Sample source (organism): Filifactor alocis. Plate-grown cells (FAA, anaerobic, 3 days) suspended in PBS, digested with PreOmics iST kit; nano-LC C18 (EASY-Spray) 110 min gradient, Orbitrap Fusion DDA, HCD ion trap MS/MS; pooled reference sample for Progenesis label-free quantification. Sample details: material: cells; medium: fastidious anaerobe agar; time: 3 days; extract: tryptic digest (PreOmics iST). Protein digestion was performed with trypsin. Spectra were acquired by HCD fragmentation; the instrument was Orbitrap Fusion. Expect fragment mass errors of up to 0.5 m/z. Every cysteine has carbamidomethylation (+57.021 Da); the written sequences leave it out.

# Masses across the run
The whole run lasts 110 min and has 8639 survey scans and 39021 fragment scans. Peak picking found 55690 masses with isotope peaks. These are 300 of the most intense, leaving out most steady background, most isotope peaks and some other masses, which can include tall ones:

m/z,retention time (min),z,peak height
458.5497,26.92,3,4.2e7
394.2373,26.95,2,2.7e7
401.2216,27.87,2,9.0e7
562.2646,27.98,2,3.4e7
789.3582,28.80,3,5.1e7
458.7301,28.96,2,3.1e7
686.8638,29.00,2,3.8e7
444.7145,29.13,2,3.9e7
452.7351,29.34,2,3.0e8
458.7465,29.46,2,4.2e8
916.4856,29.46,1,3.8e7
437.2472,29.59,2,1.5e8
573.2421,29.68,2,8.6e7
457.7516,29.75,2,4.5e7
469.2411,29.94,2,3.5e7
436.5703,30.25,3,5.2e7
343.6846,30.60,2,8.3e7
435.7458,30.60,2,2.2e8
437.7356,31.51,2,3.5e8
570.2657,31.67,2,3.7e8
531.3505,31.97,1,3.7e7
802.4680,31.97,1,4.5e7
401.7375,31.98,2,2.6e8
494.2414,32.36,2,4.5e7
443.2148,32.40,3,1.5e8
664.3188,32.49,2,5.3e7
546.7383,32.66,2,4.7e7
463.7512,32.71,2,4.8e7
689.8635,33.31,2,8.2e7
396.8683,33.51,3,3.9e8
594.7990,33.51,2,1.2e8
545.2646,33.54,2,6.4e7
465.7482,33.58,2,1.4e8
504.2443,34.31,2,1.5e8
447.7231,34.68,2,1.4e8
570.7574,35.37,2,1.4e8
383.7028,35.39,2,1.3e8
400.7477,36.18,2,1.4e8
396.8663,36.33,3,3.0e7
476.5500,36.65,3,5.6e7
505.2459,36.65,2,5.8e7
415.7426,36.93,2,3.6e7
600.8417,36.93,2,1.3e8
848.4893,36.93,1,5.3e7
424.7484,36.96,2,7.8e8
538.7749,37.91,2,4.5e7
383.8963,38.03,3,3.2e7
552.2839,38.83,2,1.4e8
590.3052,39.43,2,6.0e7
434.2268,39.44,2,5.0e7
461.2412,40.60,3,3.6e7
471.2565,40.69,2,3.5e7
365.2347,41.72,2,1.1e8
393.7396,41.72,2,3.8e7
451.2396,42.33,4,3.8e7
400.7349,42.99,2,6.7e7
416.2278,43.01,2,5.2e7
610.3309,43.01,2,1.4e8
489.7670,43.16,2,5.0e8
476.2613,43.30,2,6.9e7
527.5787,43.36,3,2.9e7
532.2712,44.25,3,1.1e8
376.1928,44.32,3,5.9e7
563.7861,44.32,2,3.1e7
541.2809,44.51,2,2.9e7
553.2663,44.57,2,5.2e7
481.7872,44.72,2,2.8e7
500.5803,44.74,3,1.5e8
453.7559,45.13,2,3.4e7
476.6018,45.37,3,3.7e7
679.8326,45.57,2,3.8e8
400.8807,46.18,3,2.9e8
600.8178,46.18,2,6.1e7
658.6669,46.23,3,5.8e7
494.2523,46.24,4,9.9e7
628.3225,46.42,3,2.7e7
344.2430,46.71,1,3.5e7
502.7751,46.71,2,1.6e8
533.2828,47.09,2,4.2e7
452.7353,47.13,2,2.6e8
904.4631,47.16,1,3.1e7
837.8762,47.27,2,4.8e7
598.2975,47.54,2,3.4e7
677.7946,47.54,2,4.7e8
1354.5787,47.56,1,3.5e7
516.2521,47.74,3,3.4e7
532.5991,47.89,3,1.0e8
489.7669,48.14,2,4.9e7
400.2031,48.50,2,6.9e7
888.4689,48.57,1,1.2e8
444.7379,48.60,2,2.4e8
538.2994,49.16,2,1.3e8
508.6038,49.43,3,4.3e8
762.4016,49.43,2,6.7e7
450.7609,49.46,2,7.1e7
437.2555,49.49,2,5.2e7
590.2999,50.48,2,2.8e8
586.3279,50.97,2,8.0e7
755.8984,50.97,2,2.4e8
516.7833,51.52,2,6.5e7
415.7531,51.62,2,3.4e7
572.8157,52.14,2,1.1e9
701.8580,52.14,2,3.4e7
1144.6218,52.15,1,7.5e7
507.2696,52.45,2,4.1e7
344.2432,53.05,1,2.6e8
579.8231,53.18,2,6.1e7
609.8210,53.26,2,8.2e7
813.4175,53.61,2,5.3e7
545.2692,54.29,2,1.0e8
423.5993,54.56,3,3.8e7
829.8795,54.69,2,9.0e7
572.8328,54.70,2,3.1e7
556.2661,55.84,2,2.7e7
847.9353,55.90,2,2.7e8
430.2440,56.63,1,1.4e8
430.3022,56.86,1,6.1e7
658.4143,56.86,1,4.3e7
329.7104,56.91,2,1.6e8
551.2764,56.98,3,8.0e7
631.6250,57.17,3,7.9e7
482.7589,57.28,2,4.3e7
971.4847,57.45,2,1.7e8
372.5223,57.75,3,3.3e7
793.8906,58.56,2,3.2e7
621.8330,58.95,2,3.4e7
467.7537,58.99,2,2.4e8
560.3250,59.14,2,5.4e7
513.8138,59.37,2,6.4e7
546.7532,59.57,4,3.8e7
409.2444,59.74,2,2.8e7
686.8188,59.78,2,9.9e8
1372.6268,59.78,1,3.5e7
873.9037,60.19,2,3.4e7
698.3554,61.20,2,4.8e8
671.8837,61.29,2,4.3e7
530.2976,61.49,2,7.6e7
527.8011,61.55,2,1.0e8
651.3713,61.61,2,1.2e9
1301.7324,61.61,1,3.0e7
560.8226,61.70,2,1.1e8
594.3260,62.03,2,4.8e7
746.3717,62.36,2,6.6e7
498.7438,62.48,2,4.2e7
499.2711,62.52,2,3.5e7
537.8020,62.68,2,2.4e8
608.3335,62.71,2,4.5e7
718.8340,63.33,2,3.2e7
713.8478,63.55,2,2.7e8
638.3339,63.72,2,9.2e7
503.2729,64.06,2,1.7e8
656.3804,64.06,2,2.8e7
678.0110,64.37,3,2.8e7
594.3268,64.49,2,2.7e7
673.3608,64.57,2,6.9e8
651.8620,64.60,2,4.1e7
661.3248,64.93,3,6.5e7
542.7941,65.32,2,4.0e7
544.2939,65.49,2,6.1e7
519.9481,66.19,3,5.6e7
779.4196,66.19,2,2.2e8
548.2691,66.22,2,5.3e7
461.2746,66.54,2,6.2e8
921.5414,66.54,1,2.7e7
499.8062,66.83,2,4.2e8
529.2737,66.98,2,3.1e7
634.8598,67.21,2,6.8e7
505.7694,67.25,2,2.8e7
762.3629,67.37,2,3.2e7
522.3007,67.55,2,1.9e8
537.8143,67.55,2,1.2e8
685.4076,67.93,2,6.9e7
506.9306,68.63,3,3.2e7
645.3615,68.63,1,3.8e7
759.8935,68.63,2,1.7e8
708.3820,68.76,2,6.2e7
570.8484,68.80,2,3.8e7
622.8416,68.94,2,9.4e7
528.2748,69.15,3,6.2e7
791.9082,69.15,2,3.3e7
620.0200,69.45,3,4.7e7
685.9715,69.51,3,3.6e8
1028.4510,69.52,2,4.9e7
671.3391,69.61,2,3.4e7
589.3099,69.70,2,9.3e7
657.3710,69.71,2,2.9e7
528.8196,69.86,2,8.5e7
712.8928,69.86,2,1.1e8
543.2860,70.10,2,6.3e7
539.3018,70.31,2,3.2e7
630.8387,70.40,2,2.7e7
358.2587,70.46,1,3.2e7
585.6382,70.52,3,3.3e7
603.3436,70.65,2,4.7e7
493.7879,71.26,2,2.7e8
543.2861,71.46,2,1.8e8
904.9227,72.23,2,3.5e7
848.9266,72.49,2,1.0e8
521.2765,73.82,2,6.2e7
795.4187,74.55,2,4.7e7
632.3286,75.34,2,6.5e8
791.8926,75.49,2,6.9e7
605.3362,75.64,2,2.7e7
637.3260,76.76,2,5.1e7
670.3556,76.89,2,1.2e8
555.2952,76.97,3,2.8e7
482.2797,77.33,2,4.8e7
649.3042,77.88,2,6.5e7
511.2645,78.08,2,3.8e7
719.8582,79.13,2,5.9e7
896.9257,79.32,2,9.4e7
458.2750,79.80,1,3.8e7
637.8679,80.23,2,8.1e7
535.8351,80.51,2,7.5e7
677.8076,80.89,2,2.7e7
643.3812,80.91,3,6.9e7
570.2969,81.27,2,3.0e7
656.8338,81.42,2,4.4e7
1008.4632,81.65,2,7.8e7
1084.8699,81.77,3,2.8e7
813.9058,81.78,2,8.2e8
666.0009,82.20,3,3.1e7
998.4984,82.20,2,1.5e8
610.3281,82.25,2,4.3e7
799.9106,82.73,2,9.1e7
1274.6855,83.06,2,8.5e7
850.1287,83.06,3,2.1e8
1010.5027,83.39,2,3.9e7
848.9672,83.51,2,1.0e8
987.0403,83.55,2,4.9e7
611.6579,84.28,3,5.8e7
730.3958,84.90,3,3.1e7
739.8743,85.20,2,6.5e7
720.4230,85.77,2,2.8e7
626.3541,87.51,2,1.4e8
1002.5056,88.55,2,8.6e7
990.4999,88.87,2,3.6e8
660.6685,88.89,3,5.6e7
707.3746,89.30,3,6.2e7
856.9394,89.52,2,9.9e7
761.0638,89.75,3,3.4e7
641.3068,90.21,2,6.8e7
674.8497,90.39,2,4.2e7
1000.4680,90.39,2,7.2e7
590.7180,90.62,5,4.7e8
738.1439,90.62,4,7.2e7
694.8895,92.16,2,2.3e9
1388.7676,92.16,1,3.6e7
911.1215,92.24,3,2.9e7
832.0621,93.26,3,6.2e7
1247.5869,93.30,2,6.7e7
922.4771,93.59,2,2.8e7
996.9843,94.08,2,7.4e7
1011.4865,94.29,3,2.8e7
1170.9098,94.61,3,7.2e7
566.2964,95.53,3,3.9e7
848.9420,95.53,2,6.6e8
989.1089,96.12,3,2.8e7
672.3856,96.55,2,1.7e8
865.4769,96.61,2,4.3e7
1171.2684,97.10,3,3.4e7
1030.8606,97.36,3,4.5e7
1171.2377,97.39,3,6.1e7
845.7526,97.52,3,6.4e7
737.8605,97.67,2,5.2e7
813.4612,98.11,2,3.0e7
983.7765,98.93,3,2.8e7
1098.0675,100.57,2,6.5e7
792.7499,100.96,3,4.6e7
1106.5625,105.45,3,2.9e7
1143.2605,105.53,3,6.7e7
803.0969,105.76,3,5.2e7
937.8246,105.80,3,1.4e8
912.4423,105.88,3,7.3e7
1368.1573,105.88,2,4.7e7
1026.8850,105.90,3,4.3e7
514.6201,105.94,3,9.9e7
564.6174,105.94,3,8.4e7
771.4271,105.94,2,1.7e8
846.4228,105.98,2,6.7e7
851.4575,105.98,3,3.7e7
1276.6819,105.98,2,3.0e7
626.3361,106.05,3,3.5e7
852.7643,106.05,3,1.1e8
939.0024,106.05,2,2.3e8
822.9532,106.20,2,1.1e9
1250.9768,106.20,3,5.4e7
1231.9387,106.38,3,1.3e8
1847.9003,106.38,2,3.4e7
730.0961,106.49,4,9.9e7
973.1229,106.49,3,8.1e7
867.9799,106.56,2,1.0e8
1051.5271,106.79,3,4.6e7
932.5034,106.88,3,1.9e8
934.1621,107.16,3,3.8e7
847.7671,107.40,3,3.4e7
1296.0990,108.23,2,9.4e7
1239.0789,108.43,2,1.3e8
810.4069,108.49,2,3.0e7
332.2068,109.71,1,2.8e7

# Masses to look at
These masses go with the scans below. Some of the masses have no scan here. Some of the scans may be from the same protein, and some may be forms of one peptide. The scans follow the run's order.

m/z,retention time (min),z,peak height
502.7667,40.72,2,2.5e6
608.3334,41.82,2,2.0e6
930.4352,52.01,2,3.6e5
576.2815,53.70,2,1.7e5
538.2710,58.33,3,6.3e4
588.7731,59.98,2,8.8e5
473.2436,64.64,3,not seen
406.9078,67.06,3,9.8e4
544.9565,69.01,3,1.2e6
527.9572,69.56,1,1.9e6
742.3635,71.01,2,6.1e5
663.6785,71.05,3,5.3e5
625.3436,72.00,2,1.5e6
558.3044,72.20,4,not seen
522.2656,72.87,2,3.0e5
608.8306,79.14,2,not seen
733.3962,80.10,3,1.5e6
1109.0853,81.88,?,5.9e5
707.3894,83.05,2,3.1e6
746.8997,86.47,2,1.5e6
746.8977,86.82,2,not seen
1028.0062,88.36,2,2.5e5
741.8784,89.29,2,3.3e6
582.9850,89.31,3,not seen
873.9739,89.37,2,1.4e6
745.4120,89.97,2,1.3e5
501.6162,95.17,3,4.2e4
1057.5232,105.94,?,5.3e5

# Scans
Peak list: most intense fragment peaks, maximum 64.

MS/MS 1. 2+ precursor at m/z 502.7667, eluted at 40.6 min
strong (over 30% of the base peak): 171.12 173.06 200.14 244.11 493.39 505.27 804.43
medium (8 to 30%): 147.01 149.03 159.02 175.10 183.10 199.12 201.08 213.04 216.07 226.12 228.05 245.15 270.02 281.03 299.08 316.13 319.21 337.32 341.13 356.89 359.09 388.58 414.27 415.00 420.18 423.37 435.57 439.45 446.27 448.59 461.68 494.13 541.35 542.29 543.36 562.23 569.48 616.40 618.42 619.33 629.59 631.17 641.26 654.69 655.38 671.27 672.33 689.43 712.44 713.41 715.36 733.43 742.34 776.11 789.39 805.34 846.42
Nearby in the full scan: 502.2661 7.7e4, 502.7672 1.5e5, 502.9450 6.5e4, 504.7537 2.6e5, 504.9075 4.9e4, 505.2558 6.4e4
Labelled peaks:
147.01 → y1 +K
319.21 → y3 +TA
505.27 → y5 +GE
618.42 → y6 +L
689.43 → y7 +A
804.43 → y8 +D
316.13 → b3 +SID
200.14 → y2-H2O
244.11 → y5-H2O^2+
183.10 → b2-H2O
173.06 → a2
493.39 → p-H2O^2+
805.34 → y8 iso1
Putative peptide: SIDALGETAK [0.95]
From: Aspartate--tRNA ligase (aspS, D6GSA9)

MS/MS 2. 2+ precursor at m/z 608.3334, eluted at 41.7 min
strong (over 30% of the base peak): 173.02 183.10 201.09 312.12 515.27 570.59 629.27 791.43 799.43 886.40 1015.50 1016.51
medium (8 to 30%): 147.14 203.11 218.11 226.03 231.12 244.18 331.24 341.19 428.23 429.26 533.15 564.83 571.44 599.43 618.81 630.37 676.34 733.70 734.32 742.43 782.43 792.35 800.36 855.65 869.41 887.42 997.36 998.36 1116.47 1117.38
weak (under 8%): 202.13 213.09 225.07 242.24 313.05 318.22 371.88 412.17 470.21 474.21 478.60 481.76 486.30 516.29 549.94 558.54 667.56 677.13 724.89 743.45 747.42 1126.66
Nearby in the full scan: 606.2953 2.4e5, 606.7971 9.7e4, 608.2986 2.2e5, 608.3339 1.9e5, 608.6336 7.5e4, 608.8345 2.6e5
Labelled peaks:
147.14 → y1 +K
218.11 → y2 +A
331.24 → y3 +I
428.23 → y4 +P
515.27 → y5 +S
629.27 → y6 +N
742.43 → y7 +I
371.88 → y7^2+
799.43 → y8 +G
886.40 → y9 +S
1015.50 → y10 +E
1116.47 → y11 +T
201.09 → b2 +VT
474.21 → b5 +ESG
782.43 → y8-NH3
869.41 → y9-NH3
549.94 → y11-H2O^2+
183.10 → b2-H2O
312.12 → b3-H2O
173.02 → a2
599.43 → p-H2O^2+
429.26 → y4 iso1
516.29 → y5 iso1
630.37 → y6 iso1
743.45 → y7 iso1
800.36 → y8 iso1
887.42 → y9 iso1
1016.51 → y10 iso1
1117.38 → y11 iso1
Putative peptide: VTESGINSPIAK [0.99]
From: Aspartate--tRNA ligase (aspS, D6GSA9)

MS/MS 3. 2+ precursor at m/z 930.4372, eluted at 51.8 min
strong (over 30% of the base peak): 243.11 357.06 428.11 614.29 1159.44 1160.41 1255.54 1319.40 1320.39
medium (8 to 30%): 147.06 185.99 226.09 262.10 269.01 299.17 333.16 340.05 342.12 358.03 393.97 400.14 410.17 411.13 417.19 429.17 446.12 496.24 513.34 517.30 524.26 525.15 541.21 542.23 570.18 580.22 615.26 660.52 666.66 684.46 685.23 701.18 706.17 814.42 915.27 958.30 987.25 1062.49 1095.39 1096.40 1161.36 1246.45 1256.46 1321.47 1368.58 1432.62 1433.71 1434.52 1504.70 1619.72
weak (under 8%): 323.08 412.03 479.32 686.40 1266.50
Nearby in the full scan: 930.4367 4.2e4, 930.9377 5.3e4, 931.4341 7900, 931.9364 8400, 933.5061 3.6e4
Labelled peaks:
147.06 → y1 +K
262.10 → y2 +D
333.16 → y3 +A
446.12 → y4 +I
517.30 → y5 +A
614.29 → y6 +P
685.23 → y7 +A
814.42 → y8 +E
915.27 → y9 +T
1062.49 → y10 +M[+15.9949]
1159.44 → y11 +P
580.22 → y11^2+
1319.40 → y12 +C
660.52 → y12^2+
1432.62 → y13 +I
243.11 → b2 +NQ
357.06 → b3 +N
428.11 → b4 +A
541.21 → b5 +I
701.18 → b6 +C
1246.45 → b11
226.09 → b2-NH3
340.05 → b3-NH3
410.17 → b4-H2O
411.13 → b4-NH3
524.26 → b5-NH3
400.14 → a4
358.03 → b3 iso1
412.03 → b4-NH3 iso1
525.15 → b5-NH3 iso1
542.23 → b5 iso1
615.26 → y6 iso1
686.40 → y7 iso1
1160.41 → y11 iso1
1320.39 → y12 iso1
1433.71 → y13 iso1
Putative peptide: NQNAICPM[+15.9949]TEAPAIADK [0.99]
From: Aspartate--tRNA ligase (aspS, D6GSA9)

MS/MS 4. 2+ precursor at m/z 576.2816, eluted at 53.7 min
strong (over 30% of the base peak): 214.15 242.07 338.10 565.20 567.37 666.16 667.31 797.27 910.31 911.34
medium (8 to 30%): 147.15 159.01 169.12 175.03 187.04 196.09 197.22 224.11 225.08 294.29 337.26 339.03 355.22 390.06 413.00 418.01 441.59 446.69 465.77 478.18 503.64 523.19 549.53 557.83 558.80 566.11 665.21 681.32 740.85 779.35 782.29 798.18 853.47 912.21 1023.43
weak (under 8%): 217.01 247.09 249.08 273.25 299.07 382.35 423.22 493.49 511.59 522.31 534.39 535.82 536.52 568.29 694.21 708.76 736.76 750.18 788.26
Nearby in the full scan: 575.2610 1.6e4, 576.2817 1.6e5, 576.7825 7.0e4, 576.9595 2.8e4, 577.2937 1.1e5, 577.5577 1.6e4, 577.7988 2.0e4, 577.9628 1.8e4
Labelled peaks:
175.03 → y1 +R
478.18 → y4 +GMD
565.20 → y5 +S
666.16 → y6 +T
797.27 → y7 +M
910.31 → y8 +L
1023.43 → y9 +L
242.07 → b2 +QL
355.22 → b3 +L
224.11 → b2-H2O
338.10 → b3-NH3
214.15 → a2
567.37 → p-H2O^2+
566.11 → y5 iso1
667.31 → y6 iso1
798.18 → y7 iso1
911.34 → y8 iso1
Putative peptide: QLLMTSGMDR [0.99]
From: Aspartate--tRNA ligase (aspS, D6GSA9)

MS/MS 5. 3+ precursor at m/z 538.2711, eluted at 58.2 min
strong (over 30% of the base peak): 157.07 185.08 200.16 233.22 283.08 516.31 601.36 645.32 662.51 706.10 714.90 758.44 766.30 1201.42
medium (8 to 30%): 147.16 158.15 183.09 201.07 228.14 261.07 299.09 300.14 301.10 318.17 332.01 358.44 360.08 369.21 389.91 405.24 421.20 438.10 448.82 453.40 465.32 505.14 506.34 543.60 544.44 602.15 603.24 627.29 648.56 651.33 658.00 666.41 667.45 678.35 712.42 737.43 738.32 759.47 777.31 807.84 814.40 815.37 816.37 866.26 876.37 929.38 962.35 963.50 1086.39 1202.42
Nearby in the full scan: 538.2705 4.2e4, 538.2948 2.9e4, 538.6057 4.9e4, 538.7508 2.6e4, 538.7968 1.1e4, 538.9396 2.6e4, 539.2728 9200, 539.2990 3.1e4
Labelled peaks:
147.16 → y1 +K
666.41 → y5
737.43 → y6 +A
369.21 → y6^2+
866.26 → y7 +E
1086.39 → y9 +GY
543.60 → y9^2+
1201.42 → y10 +N[+0.9840]
601.36 → y10^2+
658.00 → y11^2+ +L
714.90 → y12^2+ +N
185.08 → b2 +AI
299.09 → b3 +N
876.37 → b8
929.38 → b9-H2O
465.32 → b9-H2O^2+
157.07 → a2
1202.42 → y10 iso1
Putative peptide: AINLN[+0.9840]GYEAEFSRK [0.98]
From: Aspartate--tRNA ligase (aspS, D6GSA9)

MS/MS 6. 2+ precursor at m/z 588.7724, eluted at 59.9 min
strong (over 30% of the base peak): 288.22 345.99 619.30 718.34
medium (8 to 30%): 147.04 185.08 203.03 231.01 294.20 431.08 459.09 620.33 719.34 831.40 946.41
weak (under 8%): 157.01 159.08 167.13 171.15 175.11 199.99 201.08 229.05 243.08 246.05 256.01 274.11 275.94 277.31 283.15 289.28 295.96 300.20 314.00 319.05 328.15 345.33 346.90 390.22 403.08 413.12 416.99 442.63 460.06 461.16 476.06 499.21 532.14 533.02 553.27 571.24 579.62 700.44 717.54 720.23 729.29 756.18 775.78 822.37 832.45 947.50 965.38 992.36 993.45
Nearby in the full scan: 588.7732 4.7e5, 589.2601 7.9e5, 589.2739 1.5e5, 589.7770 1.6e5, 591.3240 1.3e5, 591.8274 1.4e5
Labelled peaks:
175.11 → y1 +R
288.22 → y2 +L
403.08 → y3 +D
532.14 → y4 +E
619.30 → y5 +S
718.34 → y6 +V
831.40 → y7 +I
946.41 → y8 +D
231.01 → b2 +DD
345.99 → b3 +D
459.09 → b4 +I
157.01 → y1-H2O
328.15 → b3-H2O
756.18 → b7-H2O
203.03 → a2
431.08 → a4
460.06 → b4 iso1
533.02 → y4 iso1
620.33 → y5 iso1
719.34 → y6 iso1
832.45 → y7 iso1
947.50 → y8 iso1
Putative peptide: DDDIVSEDLR [0.99]
From: Aspartate--tRNA ligase (aspS, D6GSA9)

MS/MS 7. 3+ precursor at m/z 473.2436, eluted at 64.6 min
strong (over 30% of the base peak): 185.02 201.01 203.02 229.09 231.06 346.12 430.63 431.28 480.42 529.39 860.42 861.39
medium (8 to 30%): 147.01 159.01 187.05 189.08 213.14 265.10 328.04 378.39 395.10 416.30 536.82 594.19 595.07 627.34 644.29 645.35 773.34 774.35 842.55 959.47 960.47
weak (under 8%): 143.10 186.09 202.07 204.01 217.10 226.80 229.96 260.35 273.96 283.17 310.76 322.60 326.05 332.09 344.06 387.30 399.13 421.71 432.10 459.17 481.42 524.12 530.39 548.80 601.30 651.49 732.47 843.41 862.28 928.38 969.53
Relative to scan 6, the neutral mass is about 241.18 Da heavier. Recurring here: that scan's b2, b3 and b4. Shifted by that mass: scan 6's y1 to 416.30 (y3 here), y2 to 529.39 (y4 here), y3 to 644.29 (y5 here), y4 to 773.34 (y6 here), y5 to 860.42 (y7 here).
Labelled peaks:
147.01 → y1 +K
260.35 → y2 +L
416.30 → y3 +R
529.39 → y4 +L
265.10 → y4^2+
644.29 → y5 +D
773.34 → y6 +E
387.30 → y6^2+
860.42 → y7 +S
430.63 → y7^2+
959.47 → y8 +V
480.42 → y8^2+
536.82 → y9^2+ +I
594.19 → y10^2+ +D
231.06 → b2 +DD
346.12 → b3 +D
459.17 → b4 +I
213.14 → b2-H2O
328.04 → b3-H2O
203.02 → a2
530.39 → y4 iso1
861.39 → y7 iso1
960.47 → y8 iso1
Putative peptide: DDDIVSEDLRLK [0.99]
From: Aspartate--tRNA ligase (aspS, D6GSA9)

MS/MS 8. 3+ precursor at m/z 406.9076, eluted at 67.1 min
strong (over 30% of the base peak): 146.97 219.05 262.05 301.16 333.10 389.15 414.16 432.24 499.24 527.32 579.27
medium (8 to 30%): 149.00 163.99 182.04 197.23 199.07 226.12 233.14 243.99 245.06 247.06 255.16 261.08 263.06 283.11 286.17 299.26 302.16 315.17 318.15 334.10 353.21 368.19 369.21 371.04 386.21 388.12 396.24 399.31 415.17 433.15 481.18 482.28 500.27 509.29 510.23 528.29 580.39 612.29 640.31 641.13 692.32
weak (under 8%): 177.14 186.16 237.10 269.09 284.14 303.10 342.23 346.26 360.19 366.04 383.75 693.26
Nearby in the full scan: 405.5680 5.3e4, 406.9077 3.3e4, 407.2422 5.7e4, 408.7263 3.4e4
Labelled peaks:
146.97 → y1 +K
262.05 → y2 +D
333.10 → y3 +A
432.24 → y4 +V
579.27 → y5 +F
692.32 → y6 +L
186.16 → b2 +KG
301.16 → b3 +D
414.16 → b4 +L
527.32 → b5 +L
640.31 → b6 +L
245.06 → y2-NH3
283.11 → b3-H2O
433.15 → y4 iso1
528.29 → b5 iso1
580.39 → y5 iso1
641.13 → b6 iso1
693.26 → y6 iso1
Putative peptide: KGDLLLFVADK [0.99]
From: Aspartate--tRNA ligase (aspS, D6GSA9)

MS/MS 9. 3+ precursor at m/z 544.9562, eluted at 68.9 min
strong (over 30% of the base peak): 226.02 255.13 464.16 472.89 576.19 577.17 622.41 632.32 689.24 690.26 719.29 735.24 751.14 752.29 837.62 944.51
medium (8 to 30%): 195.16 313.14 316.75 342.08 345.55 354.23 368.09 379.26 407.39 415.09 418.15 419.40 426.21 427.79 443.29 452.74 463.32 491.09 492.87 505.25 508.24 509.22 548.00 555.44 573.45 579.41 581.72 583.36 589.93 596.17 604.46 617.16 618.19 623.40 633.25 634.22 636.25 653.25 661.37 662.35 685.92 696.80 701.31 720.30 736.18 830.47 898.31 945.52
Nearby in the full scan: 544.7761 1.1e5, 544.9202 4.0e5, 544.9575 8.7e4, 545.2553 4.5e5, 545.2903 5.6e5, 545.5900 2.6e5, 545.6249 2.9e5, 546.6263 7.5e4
Labelled peaks:
632.32 → y5
316.75 → y5^2+
719.29 → y6 +S
944.51 → y8 +PQ
472.89 → y8^2+
342.08 → b3 +GHF
505.25 → b4 +Y
576.19 → b5 +A
689.24 → b6 +L
701.31 → y6-H2O
577.17 → b5 iso1
633.25 → y5 iso1
690.26 → b6 iso1
720.30 → y6 iso1
945.52 → y8 iso1
Putative peptide: GHFYALPQSPQLFK [0.95]
From: Aspartate--tRNA ligase (aspS, D6GSA9)

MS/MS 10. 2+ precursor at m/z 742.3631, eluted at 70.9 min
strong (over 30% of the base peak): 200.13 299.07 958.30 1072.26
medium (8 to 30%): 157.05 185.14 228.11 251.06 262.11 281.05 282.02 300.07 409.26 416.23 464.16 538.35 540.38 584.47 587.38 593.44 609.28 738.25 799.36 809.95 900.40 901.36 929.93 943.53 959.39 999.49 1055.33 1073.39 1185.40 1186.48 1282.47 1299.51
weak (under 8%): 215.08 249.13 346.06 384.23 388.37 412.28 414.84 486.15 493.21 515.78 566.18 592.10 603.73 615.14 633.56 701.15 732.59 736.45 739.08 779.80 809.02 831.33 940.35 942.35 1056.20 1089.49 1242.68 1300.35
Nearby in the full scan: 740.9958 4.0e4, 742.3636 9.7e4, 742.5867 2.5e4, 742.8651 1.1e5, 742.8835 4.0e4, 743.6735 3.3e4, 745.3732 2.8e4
Compared with scan 5, this peptide measures about 129.08 Da lighter. Recurring here: that scan's b2 and b3. Shifted by that mass, divided by the ion's charge: scan 5's y10 to 1072.26 (y9 here), y11^2+ to 593.44 (y10^2+ here).
Labelled peaks:
262.11 → y2 +SR
409.26 → y3 +F
538.35 → y4 +E
609.28 → y5 +A
738.25 → y6 +E
958.30 → y8 +GY
1072.26 → y9 +N
1185.40 → y10 +L
593.44 → y10^2+
1299.51 → y11 +N
185.14 → b2 +AI
299.07 → b3 +N
412.28 → b4 +L
592.10 → y5-NH3
940.35 → y8-H2O
1055.33 → y9-NH3
1282.47 → y11-NH3
281.05 → b3-H2O
566.18 → b6-NH3
384.23 → a4
157.05 → a2 or y1-H2O
739.08 → y6 iso1
959.39 → y8 iso1
1056.20 → y9-NH3 iso1
1073.39 → y9 iso1
1300.35 → y11 iso1
Putative peptide: AINLNGYEAEFSR [0.99]
From: Aspartate--tRNA ligase (aspS, D6GSA9)

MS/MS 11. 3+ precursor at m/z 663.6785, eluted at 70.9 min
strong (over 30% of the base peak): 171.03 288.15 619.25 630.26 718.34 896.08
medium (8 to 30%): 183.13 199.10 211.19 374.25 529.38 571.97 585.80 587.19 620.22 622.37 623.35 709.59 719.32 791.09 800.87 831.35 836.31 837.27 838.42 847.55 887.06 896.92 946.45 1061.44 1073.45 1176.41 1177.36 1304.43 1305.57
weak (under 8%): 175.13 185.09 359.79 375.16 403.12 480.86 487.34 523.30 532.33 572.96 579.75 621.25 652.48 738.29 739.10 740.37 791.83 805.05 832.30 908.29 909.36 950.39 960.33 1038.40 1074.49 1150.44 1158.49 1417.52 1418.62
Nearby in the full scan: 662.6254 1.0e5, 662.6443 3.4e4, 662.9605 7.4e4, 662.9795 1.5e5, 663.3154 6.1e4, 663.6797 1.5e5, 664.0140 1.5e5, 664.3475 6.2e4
Compared with scan 6, the neutral mass is about 812.48 Da heavier. The peaks in common include that scan's y1, y2, y3, y4, y5, y6, y7 and y8. Moved by the same mass: that scan's b3 to 1158.49 (b10 here).
Labelled peaks:
175.13 → y1 +R
288.15 → y2 +L
403.12 → y3 +D
532.33 → y4 +E
619.25 → y5 +S
718.34 → y6 +V
359.79 → y6^2+
831.35 → y7 +I
946.45 → y8 +D
1061.44 → y9 +D
1176.41 → y10 +D
1417.52 → y12 +IK
709.59 → y12^2+
791.09 → y13^2+ +Y
847.55 → y14^2+ +I
896.08 → y15^2+ +P
630.26 → y16^3+ +P
199.10 → b2 +TP
1158.49 → b10
887.06 → y15-H2O^2+
171.03 → a2
620.22 → y5 iso1
719.32 → y6 iso1
832.30 → y7 iso1
1177.36 → y10 iso1
1418.62 → y12 iso1
Putative peptide: TPPIYIKDDDIVSEDLR [0.99]
From: Aspartate--tRNA ligase (aspS, D6GSA9)

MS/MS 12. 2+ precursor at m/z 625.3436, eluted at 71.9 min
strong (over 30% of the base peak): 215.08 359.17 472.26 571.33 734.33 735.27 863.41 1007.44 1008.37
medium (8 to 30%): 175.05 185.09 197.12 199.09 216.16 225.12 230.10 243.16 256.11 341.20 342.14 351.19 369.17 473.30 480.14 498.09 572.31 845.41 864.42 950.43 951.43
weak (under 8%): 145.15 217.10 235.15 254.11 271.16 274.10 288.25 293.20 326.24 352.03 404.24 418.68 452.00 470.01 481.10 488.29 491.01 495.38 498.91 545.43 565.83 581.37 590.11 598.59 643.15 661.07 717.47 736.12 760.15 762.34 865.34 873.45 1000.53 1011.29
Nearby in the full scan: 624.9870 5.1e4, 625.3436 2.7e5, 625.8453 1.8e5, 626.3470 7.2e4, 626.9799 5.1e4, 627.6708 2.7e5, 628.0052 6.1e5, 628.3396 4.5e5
Labelled peaks:
175.05 → y1 +R
288.25 → y2 +I
359.17 → y3 +A
472.26 → y4 +I
571.33 → y5 +V
734.33 → y6 +Y
863.41 → y7 +E
950.43 → y8 +S
1007.44 → y9 +G
243.16 → b2 +EL
271.16 → y2-NH3
341.20 → y3-H2O
717.47 → y6-NH3
845.41 → y7-H2O
225.12 → b2-H2O
369.17 → b4-H2O
498.09 → b5-H2O
873.45 → b8-H2O
215.08 → a2
473.30 → y4 iso1
498.91 → b5-H2O iso1
735.27 → y6 iso1
864.42 → y7 iso1
951.43 → y8 iso1
1008.37 → y9 iso1
Putative peptide: ELGSEYVIAIR [0.99]
From: Aspartate--tRNA ligase (aspS, D6GSA9)

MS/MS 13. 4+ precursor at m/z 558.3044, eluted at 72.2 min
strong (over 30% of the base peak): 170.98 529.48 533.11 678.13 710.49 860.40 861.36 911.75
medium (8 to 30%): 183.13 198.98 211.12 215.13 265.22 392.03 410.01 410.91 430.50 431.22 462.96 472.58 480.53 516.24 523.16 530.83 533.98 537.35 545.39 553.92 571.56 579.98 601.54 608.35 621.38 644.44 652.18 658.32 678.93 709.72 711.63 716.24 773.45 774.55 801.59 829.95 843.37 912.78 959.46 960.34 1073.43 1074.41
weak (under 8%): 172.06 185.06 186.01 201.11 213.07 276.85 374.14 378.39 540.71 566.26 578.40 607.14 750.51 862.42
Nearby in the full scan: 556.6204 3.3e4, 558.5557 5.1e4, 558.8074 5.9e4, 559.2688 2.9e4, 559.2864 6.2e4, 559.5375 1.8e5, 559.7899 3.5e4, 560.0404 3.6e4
Compared with scan 11, the neutral mass is about 241.17 Da heavier. The peaks in common include scan 11's b2. Moved by the same mass, divided by the ion's charge: scan 11's y2 to 529.48 (y4 here), y3 to 644.44 (y5 here), y5 to 860.40 (y7 here), y6 to 959.46 (y8 here), y6^2+ to 480.53 (y8^2+ here).
Labelled peaks:
529.48 → y4
265.22 → y4^2+
644.44 → y5 +D
860.40 → y7 +SE
959.46 → y8 +V
480.53 → y8^2+
709.72 → y12^2+
516.24 → y13^3+ +K
829.95 → y14^2+ +I
911.75 → y15^2+ +Y
678.13 → y17^3+ +PI
710.49 → y18^3+ +P
198.98 → b2 +TP
579.98 → b10^2+
170.98 → a2
773.45 → y6 or y13^2+
Putative peptide: TPPIYIKDDDIVSEDLRLK [0.99]
From: Aspartate--tRNA ligase (aspS, D6GSA9)

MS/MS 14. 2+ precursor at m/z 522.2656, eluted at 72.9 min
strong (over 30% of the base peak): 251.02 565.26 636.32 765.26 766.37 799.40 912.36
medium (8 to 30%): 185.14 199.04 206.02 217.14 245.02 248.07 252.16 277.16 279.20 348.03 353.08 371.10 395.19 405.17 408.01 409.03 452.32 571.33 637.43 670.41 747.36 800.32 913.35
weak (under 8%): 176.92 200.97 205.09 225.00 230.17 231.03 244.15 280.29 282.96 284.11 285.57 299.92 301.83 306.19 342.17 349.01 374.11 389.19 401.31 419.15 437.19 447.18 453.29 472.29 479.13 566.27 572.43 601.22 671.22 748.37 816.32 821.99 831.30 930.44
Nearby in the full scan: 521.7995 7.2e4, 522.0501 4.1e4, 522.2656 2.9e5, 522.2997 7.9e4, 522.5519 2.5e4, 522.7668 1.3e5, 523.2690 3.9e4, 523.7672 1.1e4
Labelled peaks:
248.07 → y2 +TK
395.19 → y3 +F
452.32 → y4 +G
565.26 → y5 +L
636.32 → y6 +A
765.26 → y7 +E
912.36 → y8 +F
279.20 → b2 +MF
408.01 → b3 +E
479.13 → b4 +A
230.17 → y2-H2O
747.36 → y7-H2O
251.02 → a2
453.29 → y4 iso1
566.27 → y5 iso1
637.43 → y6 iso1
766.37 → y7 iso1
913.35 → y8 iso1
Putative peptide: MFEALGFTK [0.99]
From: Aspartate--tRNA ligase (aspS, D6GSA9)

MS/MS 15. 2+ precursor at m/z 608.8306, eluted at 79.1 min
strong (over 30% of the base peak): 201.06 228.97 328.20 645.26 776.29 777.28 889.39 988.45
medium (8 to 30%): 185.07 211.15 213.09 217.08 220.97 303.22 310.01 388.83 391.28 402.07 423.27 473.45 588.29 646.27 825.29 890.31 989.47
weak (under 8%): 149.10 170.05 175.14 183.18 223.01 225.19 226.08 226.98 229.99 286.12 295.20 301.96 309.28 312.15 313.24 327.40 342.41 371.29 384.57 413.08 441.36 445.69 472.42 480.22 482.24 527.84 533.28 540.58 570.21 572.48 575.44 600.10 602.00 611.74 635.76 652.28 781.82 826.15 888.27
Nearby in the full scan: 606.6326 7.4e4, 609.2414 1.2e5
Labelled peaks:
175.14 → y1 +R
303.22 → y2 +Q
402.07 → y3 +V
588.29 → y4 +W
645.26 → y5 +G
776.29 → y6 +M
388.83 → y6^2+
889.39 → y7 +L
988.45 → y8 +V
228.97 → b2 +EV
328.20 → b3 +V
286.12 → y2-NH3
570.21 → y4-H2O
211.15 → b2-H2O
310.01 → b3-H2O
423.27 → b4-H2O
201.06 → a2
646.27 → y5 iso1
777.28 → y6 iso1
890.31 → y7 iso1
989.47 → y8 iso1
Putative peptide: EVVLMGWVQR [0.99]
From: Aspartate--tRNA ligase (aspS, D6GSA9)

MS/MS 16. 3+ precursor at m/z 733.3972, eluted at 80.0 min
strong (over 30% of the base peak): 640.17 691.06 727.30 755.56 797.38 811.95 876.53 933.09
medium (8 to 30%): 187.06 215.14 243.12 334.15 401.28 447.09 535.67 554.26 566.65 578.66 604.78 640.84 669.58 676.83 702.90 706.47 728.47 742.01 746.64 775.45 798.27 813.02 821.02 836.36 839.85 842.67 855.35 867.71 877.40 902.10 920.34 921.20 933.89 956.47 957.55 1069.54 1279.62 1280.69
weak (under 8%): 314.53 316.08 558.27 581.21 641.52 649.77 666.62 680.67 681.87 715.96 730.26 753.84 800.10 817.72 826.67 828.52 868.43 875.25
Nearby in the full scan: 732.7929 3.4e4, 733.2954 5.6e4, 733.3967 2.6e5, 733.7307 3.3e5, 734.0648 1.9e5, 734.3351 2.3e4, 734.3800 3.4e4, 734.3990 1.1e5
Labelled peaks:
727.30 → y7
855.35 → y8 +K
956.47 → y9 +T
1069.54 → y10 +L
1279.62 → y12 +PI
640.17 → y12^2+
691.06 → y13^2+ +T
755.56 → y14^2+ +E
811.95 → y15^2+ +I
876.53 → y16^2+ +E
933.09 → y17^2+ +L
187.06 → b2 +EG
334.15 → b3 +F
447.09 → b4 +L
316.08 → b3-H2O
558.27 → b5-H2O
535.67 → y10^2+ or y15-H2O^3+
728.47 → y7 iso1
1280.69 → y12 iso1
Putative peptide: EGFLEIETPILTKPTPEGAR [0.99]
From: Aspartate--tRNA ligase (aspS, D6GSA9)

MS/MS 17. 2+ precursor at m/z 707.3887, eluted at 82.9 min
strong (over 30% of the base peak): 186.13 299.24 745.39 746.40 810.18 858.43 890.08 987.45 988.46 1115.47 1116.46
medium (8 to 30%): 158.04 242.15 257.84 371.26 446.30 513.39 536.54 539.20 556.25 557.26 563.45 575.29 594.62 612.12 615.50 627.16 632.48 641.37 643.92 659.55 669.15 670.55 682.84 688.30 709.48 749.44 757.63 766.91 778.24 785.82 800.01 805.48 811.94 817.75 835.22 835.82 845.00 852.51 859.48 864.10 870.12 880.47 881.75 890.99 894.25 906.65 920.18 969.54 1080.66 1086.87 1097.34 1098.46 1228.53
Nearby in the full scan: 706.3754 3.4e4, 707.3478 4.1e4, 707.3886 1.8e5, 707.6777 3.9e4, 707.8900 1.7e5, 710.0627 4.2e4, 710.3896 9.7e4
Labelled peaks:
446.30 → y4
575.29 → y5 +E
688.30 → y6 +I
745.39 → y7 +G
858.43 → y8 +L
987.45 → y9 +E
1115.47 → y10 +Q
1228.53 → y11 +L
186.13 → b2 +NA
299.24 → b3 +L
556.25 → b5 +QE
669.15 → b6 +L
539.20 → b5-NH3
158.04 → a2 or y1-NH3
746.40 → y7 iso1
859.48 → y8 iso1
988.46 → y9 iso1
1116.46 → y10 iso1
Putative peptide: NALQELGIELSAR [0.99]
From: Aspartate--tRNA ligase (aspS, D6GSA9)

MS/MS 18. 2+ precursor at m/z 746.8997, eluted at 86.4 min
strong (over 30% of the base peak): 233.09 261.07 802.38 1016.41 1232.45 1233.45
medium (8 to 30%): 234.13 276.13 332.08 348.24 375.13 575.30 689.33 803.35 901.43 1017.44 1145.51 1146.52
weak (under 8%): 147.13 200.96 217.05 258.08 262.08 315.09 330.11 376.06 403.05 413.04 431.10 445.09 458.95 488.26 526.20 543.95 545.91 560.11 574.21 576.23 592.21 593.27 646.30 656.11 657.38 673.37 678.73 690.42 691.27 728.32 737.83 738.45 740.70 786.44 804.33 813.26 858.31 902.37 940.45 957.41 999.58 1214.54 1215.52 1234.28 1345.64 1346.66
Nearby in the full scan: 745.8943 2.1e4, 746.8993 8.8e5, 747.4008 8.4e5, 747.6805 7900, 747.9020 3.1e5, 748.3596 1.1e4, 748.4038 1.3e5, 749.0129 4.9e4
Labelled peaks:
147.13 → y1 +K
276.13 → y2 +E
375.13 → y3 +V
488.26 → y4 +I
575.30 → y5 +S
689.33 → y6 +N
802.38 → y7 +L
901.43 → y8 +V
1016.41 → y9 +D
1145.51 → y10 +E
1232.45 → y11 +S
1345.64 → y12 +L
261.07 → b2 +FL
348.24 → b3 +S
592.21 → b5 +ED
691.27 → b6 +V
804.33 → b7 +L
258.08 → y2-H2O
1214.54 → y11-H2O
1215.52 → y11-NH3
330.11 → b3-H2O
574.21 → b5-H2O
786.44 → b7-H2O
233.09 → a2
737.83 → p-H2O^2+
376.06 → y3 iso1
576.23 → y5 iso1
690.42 → y6 iso1
803.35 → y7 iso1
902.37 → y8 iso1
1017.44 → y9 iso1
1146.52 → y10 iso1
1233.45 → y11 iso1
Putative peptide: FLSEDVLNSIVEK [0.99]
From: Aspartate--tRNA ligase (aspS, D6GSA9)

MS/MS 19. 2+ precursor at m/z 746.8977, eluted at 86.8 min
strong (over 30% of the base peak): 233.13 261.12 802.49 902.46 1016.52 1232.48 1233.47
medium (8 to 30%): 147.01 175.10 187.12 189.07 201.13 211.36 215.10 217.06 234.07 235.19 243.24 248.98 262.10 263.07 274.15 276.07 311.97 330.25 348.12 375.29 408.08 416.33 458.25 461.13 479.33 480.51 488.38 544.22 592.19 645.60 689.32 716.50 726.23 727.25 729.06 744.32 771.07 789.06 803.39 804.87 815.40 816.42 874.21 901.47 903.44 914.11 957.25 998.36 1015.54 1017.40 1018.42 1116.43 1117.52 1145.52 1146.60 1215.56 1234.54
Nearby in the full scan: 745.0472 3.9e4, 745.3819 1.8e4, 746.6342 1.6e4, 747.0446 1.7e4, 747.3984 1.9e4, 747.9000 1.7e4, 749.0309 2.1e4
The same precursor as scan 18 and at about the same time. Recurring here: that scan's y3, y4, y6, y7, y8, y9, y10 and y11.
Labelled peaks:
147.01 → y1 +K
276.07 → y2 +E
375.29 → y3 +V
488.38 → y4 +I
689.32 → y6 +NS
802.49 → y7 +L
901.47 → y8 +V
1016.52 → y9 +D
1145.52 → y10 +E
1232.48 → y11 +S
261.12 → b2 +FL
348.12 → b3 +S
592.19 → b5 +ED
1215.56 → y11-NH3
233.13 → a2
803.39 → y7 iso1
1017.40 → y9 iso1
1146.60 → y10 iso1
1233.47 → y11 iso1
Putative peptide: FLSEDVLNSIVEK [0.99]
From: Aspartate--tRNA ligase (aspS, D6GSA9)

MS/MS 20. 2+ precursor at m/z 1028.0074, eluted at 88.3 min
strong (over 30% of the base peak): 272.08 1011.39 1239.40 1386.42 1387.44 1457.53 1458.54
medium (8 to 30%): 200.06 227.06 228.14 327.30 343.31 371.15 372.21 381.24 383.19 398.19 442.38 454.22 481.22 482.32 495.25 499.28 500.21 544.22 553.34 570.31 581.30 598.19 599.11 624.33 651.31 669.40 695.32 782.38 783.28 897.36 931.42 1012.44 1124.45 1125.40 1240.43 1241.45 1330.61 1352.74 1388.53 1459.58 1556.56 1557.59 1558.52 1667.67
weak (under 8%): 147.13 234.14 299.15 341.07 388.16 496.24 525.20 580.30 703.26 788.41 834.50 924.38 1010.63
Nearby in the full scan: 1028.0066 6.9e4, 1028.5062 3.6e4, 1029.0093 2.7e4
Labelled peaks:
147.13 → y1 +K
234.14 → y2 +S
381.24 → y3 +F
495.25 → y4 +N
624.33 → y5 +E
695.32 → y6 +A
782.38 → y7 +S
897.36 → y8 +D
1011.39 → y9 +N
1124.45 → y10 +I
1239.40 → y11 +D
1386.42 → y12 +F
1457.53 → y13 +A
1556.56 → y14 +V
272.08 → b3 +TGI
371.15 → b4 +V
499.28 → b5 +Q
598.19 → b6 +V
669.40 → b7 +A
931.42 → b9 +FD
1667.67 → y15-NH3
481.22 → b5-H2O
482.32 → b5-NH3
580.30 → b6-H2O
581.30 → b6-NH3
651.31 → b7-H2O
343.31 → a4
570.31 → a6
788.41 → a8
372.21 → b4 iso1
496.24 → y4 iso1
599.11 → b6 iso1
1012.44 → y9 iso1
1125.40 → y10 iso1
1240.43 → y11 iso1
1387.44 → y12 iso1
1458.54 → y13 iso1
1557.59 → y14 iso1
Putative peptide: TGIVQVAFDINDSAENFSK [0.99]
From: Aspartate--tRNA ligase (aspS, D6GSA9)

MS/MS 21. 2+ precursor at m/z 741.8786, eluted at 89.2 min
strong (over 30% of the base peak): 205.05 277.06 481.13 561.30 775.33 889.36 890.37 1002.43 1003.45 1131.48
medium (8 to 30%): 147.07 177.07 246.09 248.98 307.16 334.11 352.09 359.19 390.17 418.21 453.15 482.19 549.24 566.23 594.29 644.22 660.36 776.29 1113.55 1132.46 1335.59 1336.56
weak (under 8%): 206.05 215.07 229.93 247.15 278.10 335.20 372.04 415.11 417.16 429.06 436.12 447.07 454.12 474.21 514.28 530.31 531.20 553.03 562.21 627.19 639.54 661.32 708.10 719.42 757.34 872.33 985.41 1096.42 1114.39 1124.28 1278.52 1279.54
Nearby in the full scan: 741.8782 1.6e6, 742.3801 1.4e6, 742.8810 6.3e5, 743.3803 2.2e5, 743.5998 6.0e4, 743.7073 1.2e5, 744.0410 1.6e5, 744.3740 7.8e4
Labelled peaks:
147.07 → y1 +K
246.09 → y2 +V
359.19 → y3 +I
474.21 → y4 +D
561.30 → y5 +S
660.36 → y6 +V
775.33 → y7 +D
889.36 → y8 +N
1002.43 → y9 +I
1131.48 → y10 +E
1278.52 → y11 +F
1335.59 → y12 +G
205.05 → b2 +FG
352.09 → b3 +F
481.13 → b4 +E
594.29 → b5 +I
1124.28 → b10
757.34 → y7-H2O
872.33 → y8-NH3
436.12 → y8-H2O^2+
985.41 → y9-NH3
1113.55 → y10-H2O
334.11 → b3-H2O
177.07 → a2
453.15 → a4
1096.42 → a10
566.23 → a5 or y10^2+
482.19 → b4 iso1
562.21 → y5 iso1
661.32 → y6 iso1
776.29 → y7 iso1
890.37 → y8 iso1
1003.45 → y9 iso1
1132.46 → y10 iso1
1279.54 → y11 iso1
Putative peptide: FGFEINDVSDIVK [0.99]
From: Aspartate--tRNA ligase (aspS, D6GSA9)

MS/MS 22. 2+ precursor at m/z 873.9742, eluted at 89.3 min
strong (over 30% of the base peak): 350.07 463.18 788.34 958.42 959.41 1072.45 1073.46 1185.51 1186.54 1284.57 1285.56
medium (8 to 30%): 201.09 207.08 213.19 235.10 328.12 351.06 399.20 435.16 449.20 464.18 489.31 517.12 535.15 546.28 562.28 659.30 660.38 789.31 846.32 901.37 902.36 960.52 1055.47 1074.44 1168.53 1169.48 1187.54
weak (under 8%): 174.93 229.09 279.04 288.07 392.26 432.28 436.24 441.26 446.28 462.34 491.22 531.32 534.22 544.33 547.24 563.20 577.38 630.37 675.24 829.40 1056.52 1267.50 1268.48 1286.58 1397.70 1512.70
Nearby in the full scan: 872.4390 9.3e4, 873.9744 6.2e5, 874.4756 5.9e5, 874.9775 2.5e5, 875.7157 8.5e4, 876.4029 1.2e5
Labelled peaks:
174.93 → y1 +R
288.07 → y2 +I
432.28 → y4 +GS
489.31 → y5 +G
546.28 → y6 +G
659.30 → y7 +L
788.34 → y8 +E
901.37 → y9 +I
958.42 → y10 +G
1072.45 → y11 +N
1185.51 → y12 +L
1284.57 → y13 +V
1397.70 → y14 +I
1512.70 → y15 +D
235.10 → b2 +AY
350.07 → b3 +D
463.18 → b4 +I
562.28 → b5 +V
675.24 → b6 +L
789.31 → b7 +N
846.32 → b8 +G
1055.47 → y11-NH3
1168.53 → y12-NH3
544.33 → b5-H2O
207.08 → a2
435.16 → a4
534.22 → a5
351.06 → b3 iso1
464.18 → b4 iso1
547.24 → y6 iso1
563.20 → b5 iso1
660.38 → y7 iso1
902.36 → y9 iso1
1056.52 → y11-NH3 iso1
1073.46 → y11 iso1
1169.48 → y12-NH3 iso1
1186.54 → y12 iso1
1285.56 → y13 iso1
Putative peptide: AYDIVLNGIELGGGSIR [0.99]
From: Aspartate--tRNA ligase (aspS, D6GSA9)

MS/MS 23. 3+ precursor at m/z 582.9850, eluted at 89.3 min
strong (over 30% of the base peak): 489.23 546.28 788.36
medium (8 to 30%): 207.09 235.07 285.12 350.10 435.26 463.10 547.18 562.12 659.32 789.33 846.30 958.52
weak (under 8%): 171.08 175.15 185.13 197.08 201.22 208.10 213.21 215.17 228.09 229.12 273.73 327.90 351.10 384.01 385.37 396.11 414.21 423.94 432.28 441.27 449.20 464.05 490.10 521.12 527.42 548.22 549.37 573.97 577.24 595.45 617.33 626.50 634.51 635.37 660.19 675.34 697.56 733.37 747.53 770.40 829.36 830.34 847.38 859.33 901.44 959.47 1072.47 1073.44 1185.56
The same neutral mass as scan 22, at another charge and at about the same time. Recurring here: that scan's y5, y6, y7, y8, y9, y10, y11 and y12.
Labelled peaks:
175.15 → y1 +R
432.28 → y4 +GSI
489.23 → y5 +G
546.28 → y6 +G
659.32 → y7 +L
788.36 → y8 +E
901.44 → y9 +I
958.52 → y10 +G
1072.47 → y11 +N
1185.56 → y12 +L
235.07 → b2 +AY
350.10 → b3 +D
463.10 → b4 +I
562.12 → b5 +V
675.34 → b6 +L
846.30 → b8 +NG
414.21 → y4-H2O
770.40 → y8-H2O
207.09 → a2
435.26 → a4
351.10 → b3 iso1
490.10 → y5 iso1
547.18 → y6 iso1
660.19 → y7 iso1
847.38 → b8 iso1
1073.44 → y11 iso1
Putative peptide: AYDIVLNGIELGGGSIR [0.99]
From: Aspartate--tRNA ligase (aspS, D6GSA9)

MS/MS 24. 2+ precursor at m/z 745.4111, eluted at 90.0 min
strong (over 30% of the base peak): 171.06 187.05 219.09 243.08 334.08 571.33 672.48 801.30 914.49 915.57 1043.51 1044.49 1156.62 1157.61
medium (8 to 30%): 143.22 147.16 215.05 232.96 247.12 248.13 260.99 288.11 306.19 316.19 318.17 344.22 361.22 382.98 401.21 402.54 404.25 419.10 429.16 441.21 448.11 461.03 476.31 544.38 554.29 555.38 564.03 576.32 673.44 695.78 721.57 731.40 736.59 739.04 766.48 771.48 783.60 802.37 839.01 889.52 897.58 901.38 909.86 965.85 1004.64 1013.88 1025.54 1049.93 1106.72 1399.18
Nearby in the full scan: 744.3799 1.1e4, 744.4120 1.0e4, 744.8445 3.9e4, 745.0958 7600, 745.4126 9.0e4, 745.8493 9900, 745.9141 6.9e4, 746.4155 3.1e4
Against scan 16, the neutral mass is about 708.36 Da lighter. The peaks in common include that scan's b2 and b3. Shifted by that mass, divided by the ion's charge: that scan's y8 to 147.16 (y1 here), y9 to 248.13 (y2 here), y10 to 361.22 (y3 here), y12 to 571.33 (y5 here), y14^2+ to 401.21 (y7^2+ here).
Labelled peaks:
147.16 → y1 +K
248.13 → y2 +T
361.22 → y3 +L
571.33 → y5 +PI
672.48 → y6 +T
801.30 → y7 +E
401.21 → y7^2+
914.49 → y8 +I
1043.51 → y9 +E
1156.62 → y10 +L
187.05 → b2 +EG
334.08 → b3 +F
576.32 → b5 +LE
344.22 → y3-NH3
554.29 → y5-NH3
1025.54 → y9-H2O
316.19 → b3-H2O
429.16 → b4-H2O
901.38 → b8-H2O
306.19 → a3
419.10 → a4
736.59 → p-H2O^2+
673.44 → y6 iso1
802.37 → y7 iso1
915.57 → y8 iso1
1044.49 → y9 iso1
1157.61 → y10 iso1
Putative peptide: EGFLEIETPILTK [0.99]
From: Aspartate--tRNA ligase (aspS, D6GSA9)

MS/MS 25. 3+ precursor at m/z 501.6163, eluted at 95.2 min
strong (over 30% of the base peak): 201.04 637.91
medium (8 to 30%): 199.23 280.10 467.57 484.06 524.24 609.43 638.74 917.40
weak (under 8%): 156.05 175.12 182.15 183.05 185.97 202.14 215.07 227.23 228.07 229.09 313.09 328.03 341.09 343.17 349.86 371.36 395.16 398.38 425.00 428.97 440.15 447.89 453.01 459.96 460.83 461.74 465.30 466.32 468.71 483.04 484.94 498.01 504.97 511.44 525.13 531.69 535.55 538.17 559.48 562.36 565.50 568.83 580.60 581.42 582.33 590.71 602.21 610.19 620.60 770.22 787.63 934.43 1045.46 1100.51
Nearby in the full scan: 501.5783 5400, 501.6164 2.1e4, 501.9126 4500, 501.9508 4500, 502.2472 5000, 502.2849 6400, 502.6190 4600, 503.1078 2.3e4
Labelled peaks:
175.12 → y1 +R
280.10 → y4^2+ +LRD
934.43 → y7 +FLD
467.57 → y7^2+
524.24 → y8^2+ +I
609.43 → y10^2+ +GL
637.91 → y11^2+ +G
343.17 → b4
917.40 → y7-NH3
201.04 → a2
Putative peptide: DLGGLIFLDLRDR [0.99]
From: Aspartate--tRNA ligase (aspS, D6GSA9)

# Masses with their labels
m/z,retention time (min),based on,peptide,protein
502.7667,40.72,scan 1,SIDALGETAK,aspS
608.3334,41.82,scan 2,VTESGINSPIAK,aspS
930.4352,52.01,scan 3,NQNAICPM[+15.9949]TEAPAIADK,aspS
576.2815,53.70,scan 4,QLLMTSGMDR,aspS
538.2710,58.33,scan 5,AINLN[+0.9840]GYEAEFSRK,aspS
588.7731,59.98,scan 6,DDDIVSEDLR,aspS
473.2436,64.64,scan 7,DDDIVSEDLRLK,aspS
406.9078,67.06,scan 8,KGDLLLFVADK,aspS
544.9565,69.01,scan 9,GHFYALPQSPQLFK,aspS
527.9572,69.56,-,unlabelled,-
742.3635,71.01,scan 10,AINLNGYEAEFSR,aspS
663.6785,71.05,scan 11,TPPIYIKDDDIVSEDLR,aspS
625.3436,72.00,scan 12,ELGSEYVIAIR,aspS
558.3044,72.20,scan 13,TPPIYIKDDDIVSEDLRLK,aspS
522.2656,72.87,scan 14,MFEALGFTK,aspS
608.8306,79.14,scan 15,EVVLMGWVQR,aspS
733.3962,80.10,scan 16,EGFLEIETPILTKPTPEGAR,aspS
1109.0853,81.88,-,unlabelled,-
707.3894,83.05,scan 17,NALQELGIELSAR,aspS
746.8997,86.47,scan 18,FLSEDVLNSIVEK,aspS
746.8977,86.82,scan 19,FLSEDVLNSIVEK,aspS
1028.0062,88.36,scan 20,TGIVQVAFDINDSAENFSK,aspS
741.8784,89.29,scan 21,FGFEINDVSDIVK,aspS
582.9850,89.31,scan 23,AYDIVLNGIELGGGSIR,aspS
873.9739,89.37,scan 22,AYDIVLNGIELGGGSIR,aspS
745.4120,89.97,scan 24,EGFLEIETPILTK,aspS
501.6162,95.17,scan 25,DLGGLIFLDLRDR,aspS
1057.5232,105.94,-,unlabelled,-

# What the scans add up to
- Scans 1, 2, 3, 4, 5, 6, 7, 8, 9, 10, 11, 12, 13, 14, 15, 16, 17, 18, 19, 20, 21, 22, 23, 24 and 25: 23 peptides of Aspartate--tRNA ligase (aspS, D6GSA9). These scans cover residues 24-33, 36-67, 70-80, 113-131, 163-182, 193-216, 297-309, 328-351, 363-387, 392-402, 478-494, 504-512 and 562-591 of its 592 residues.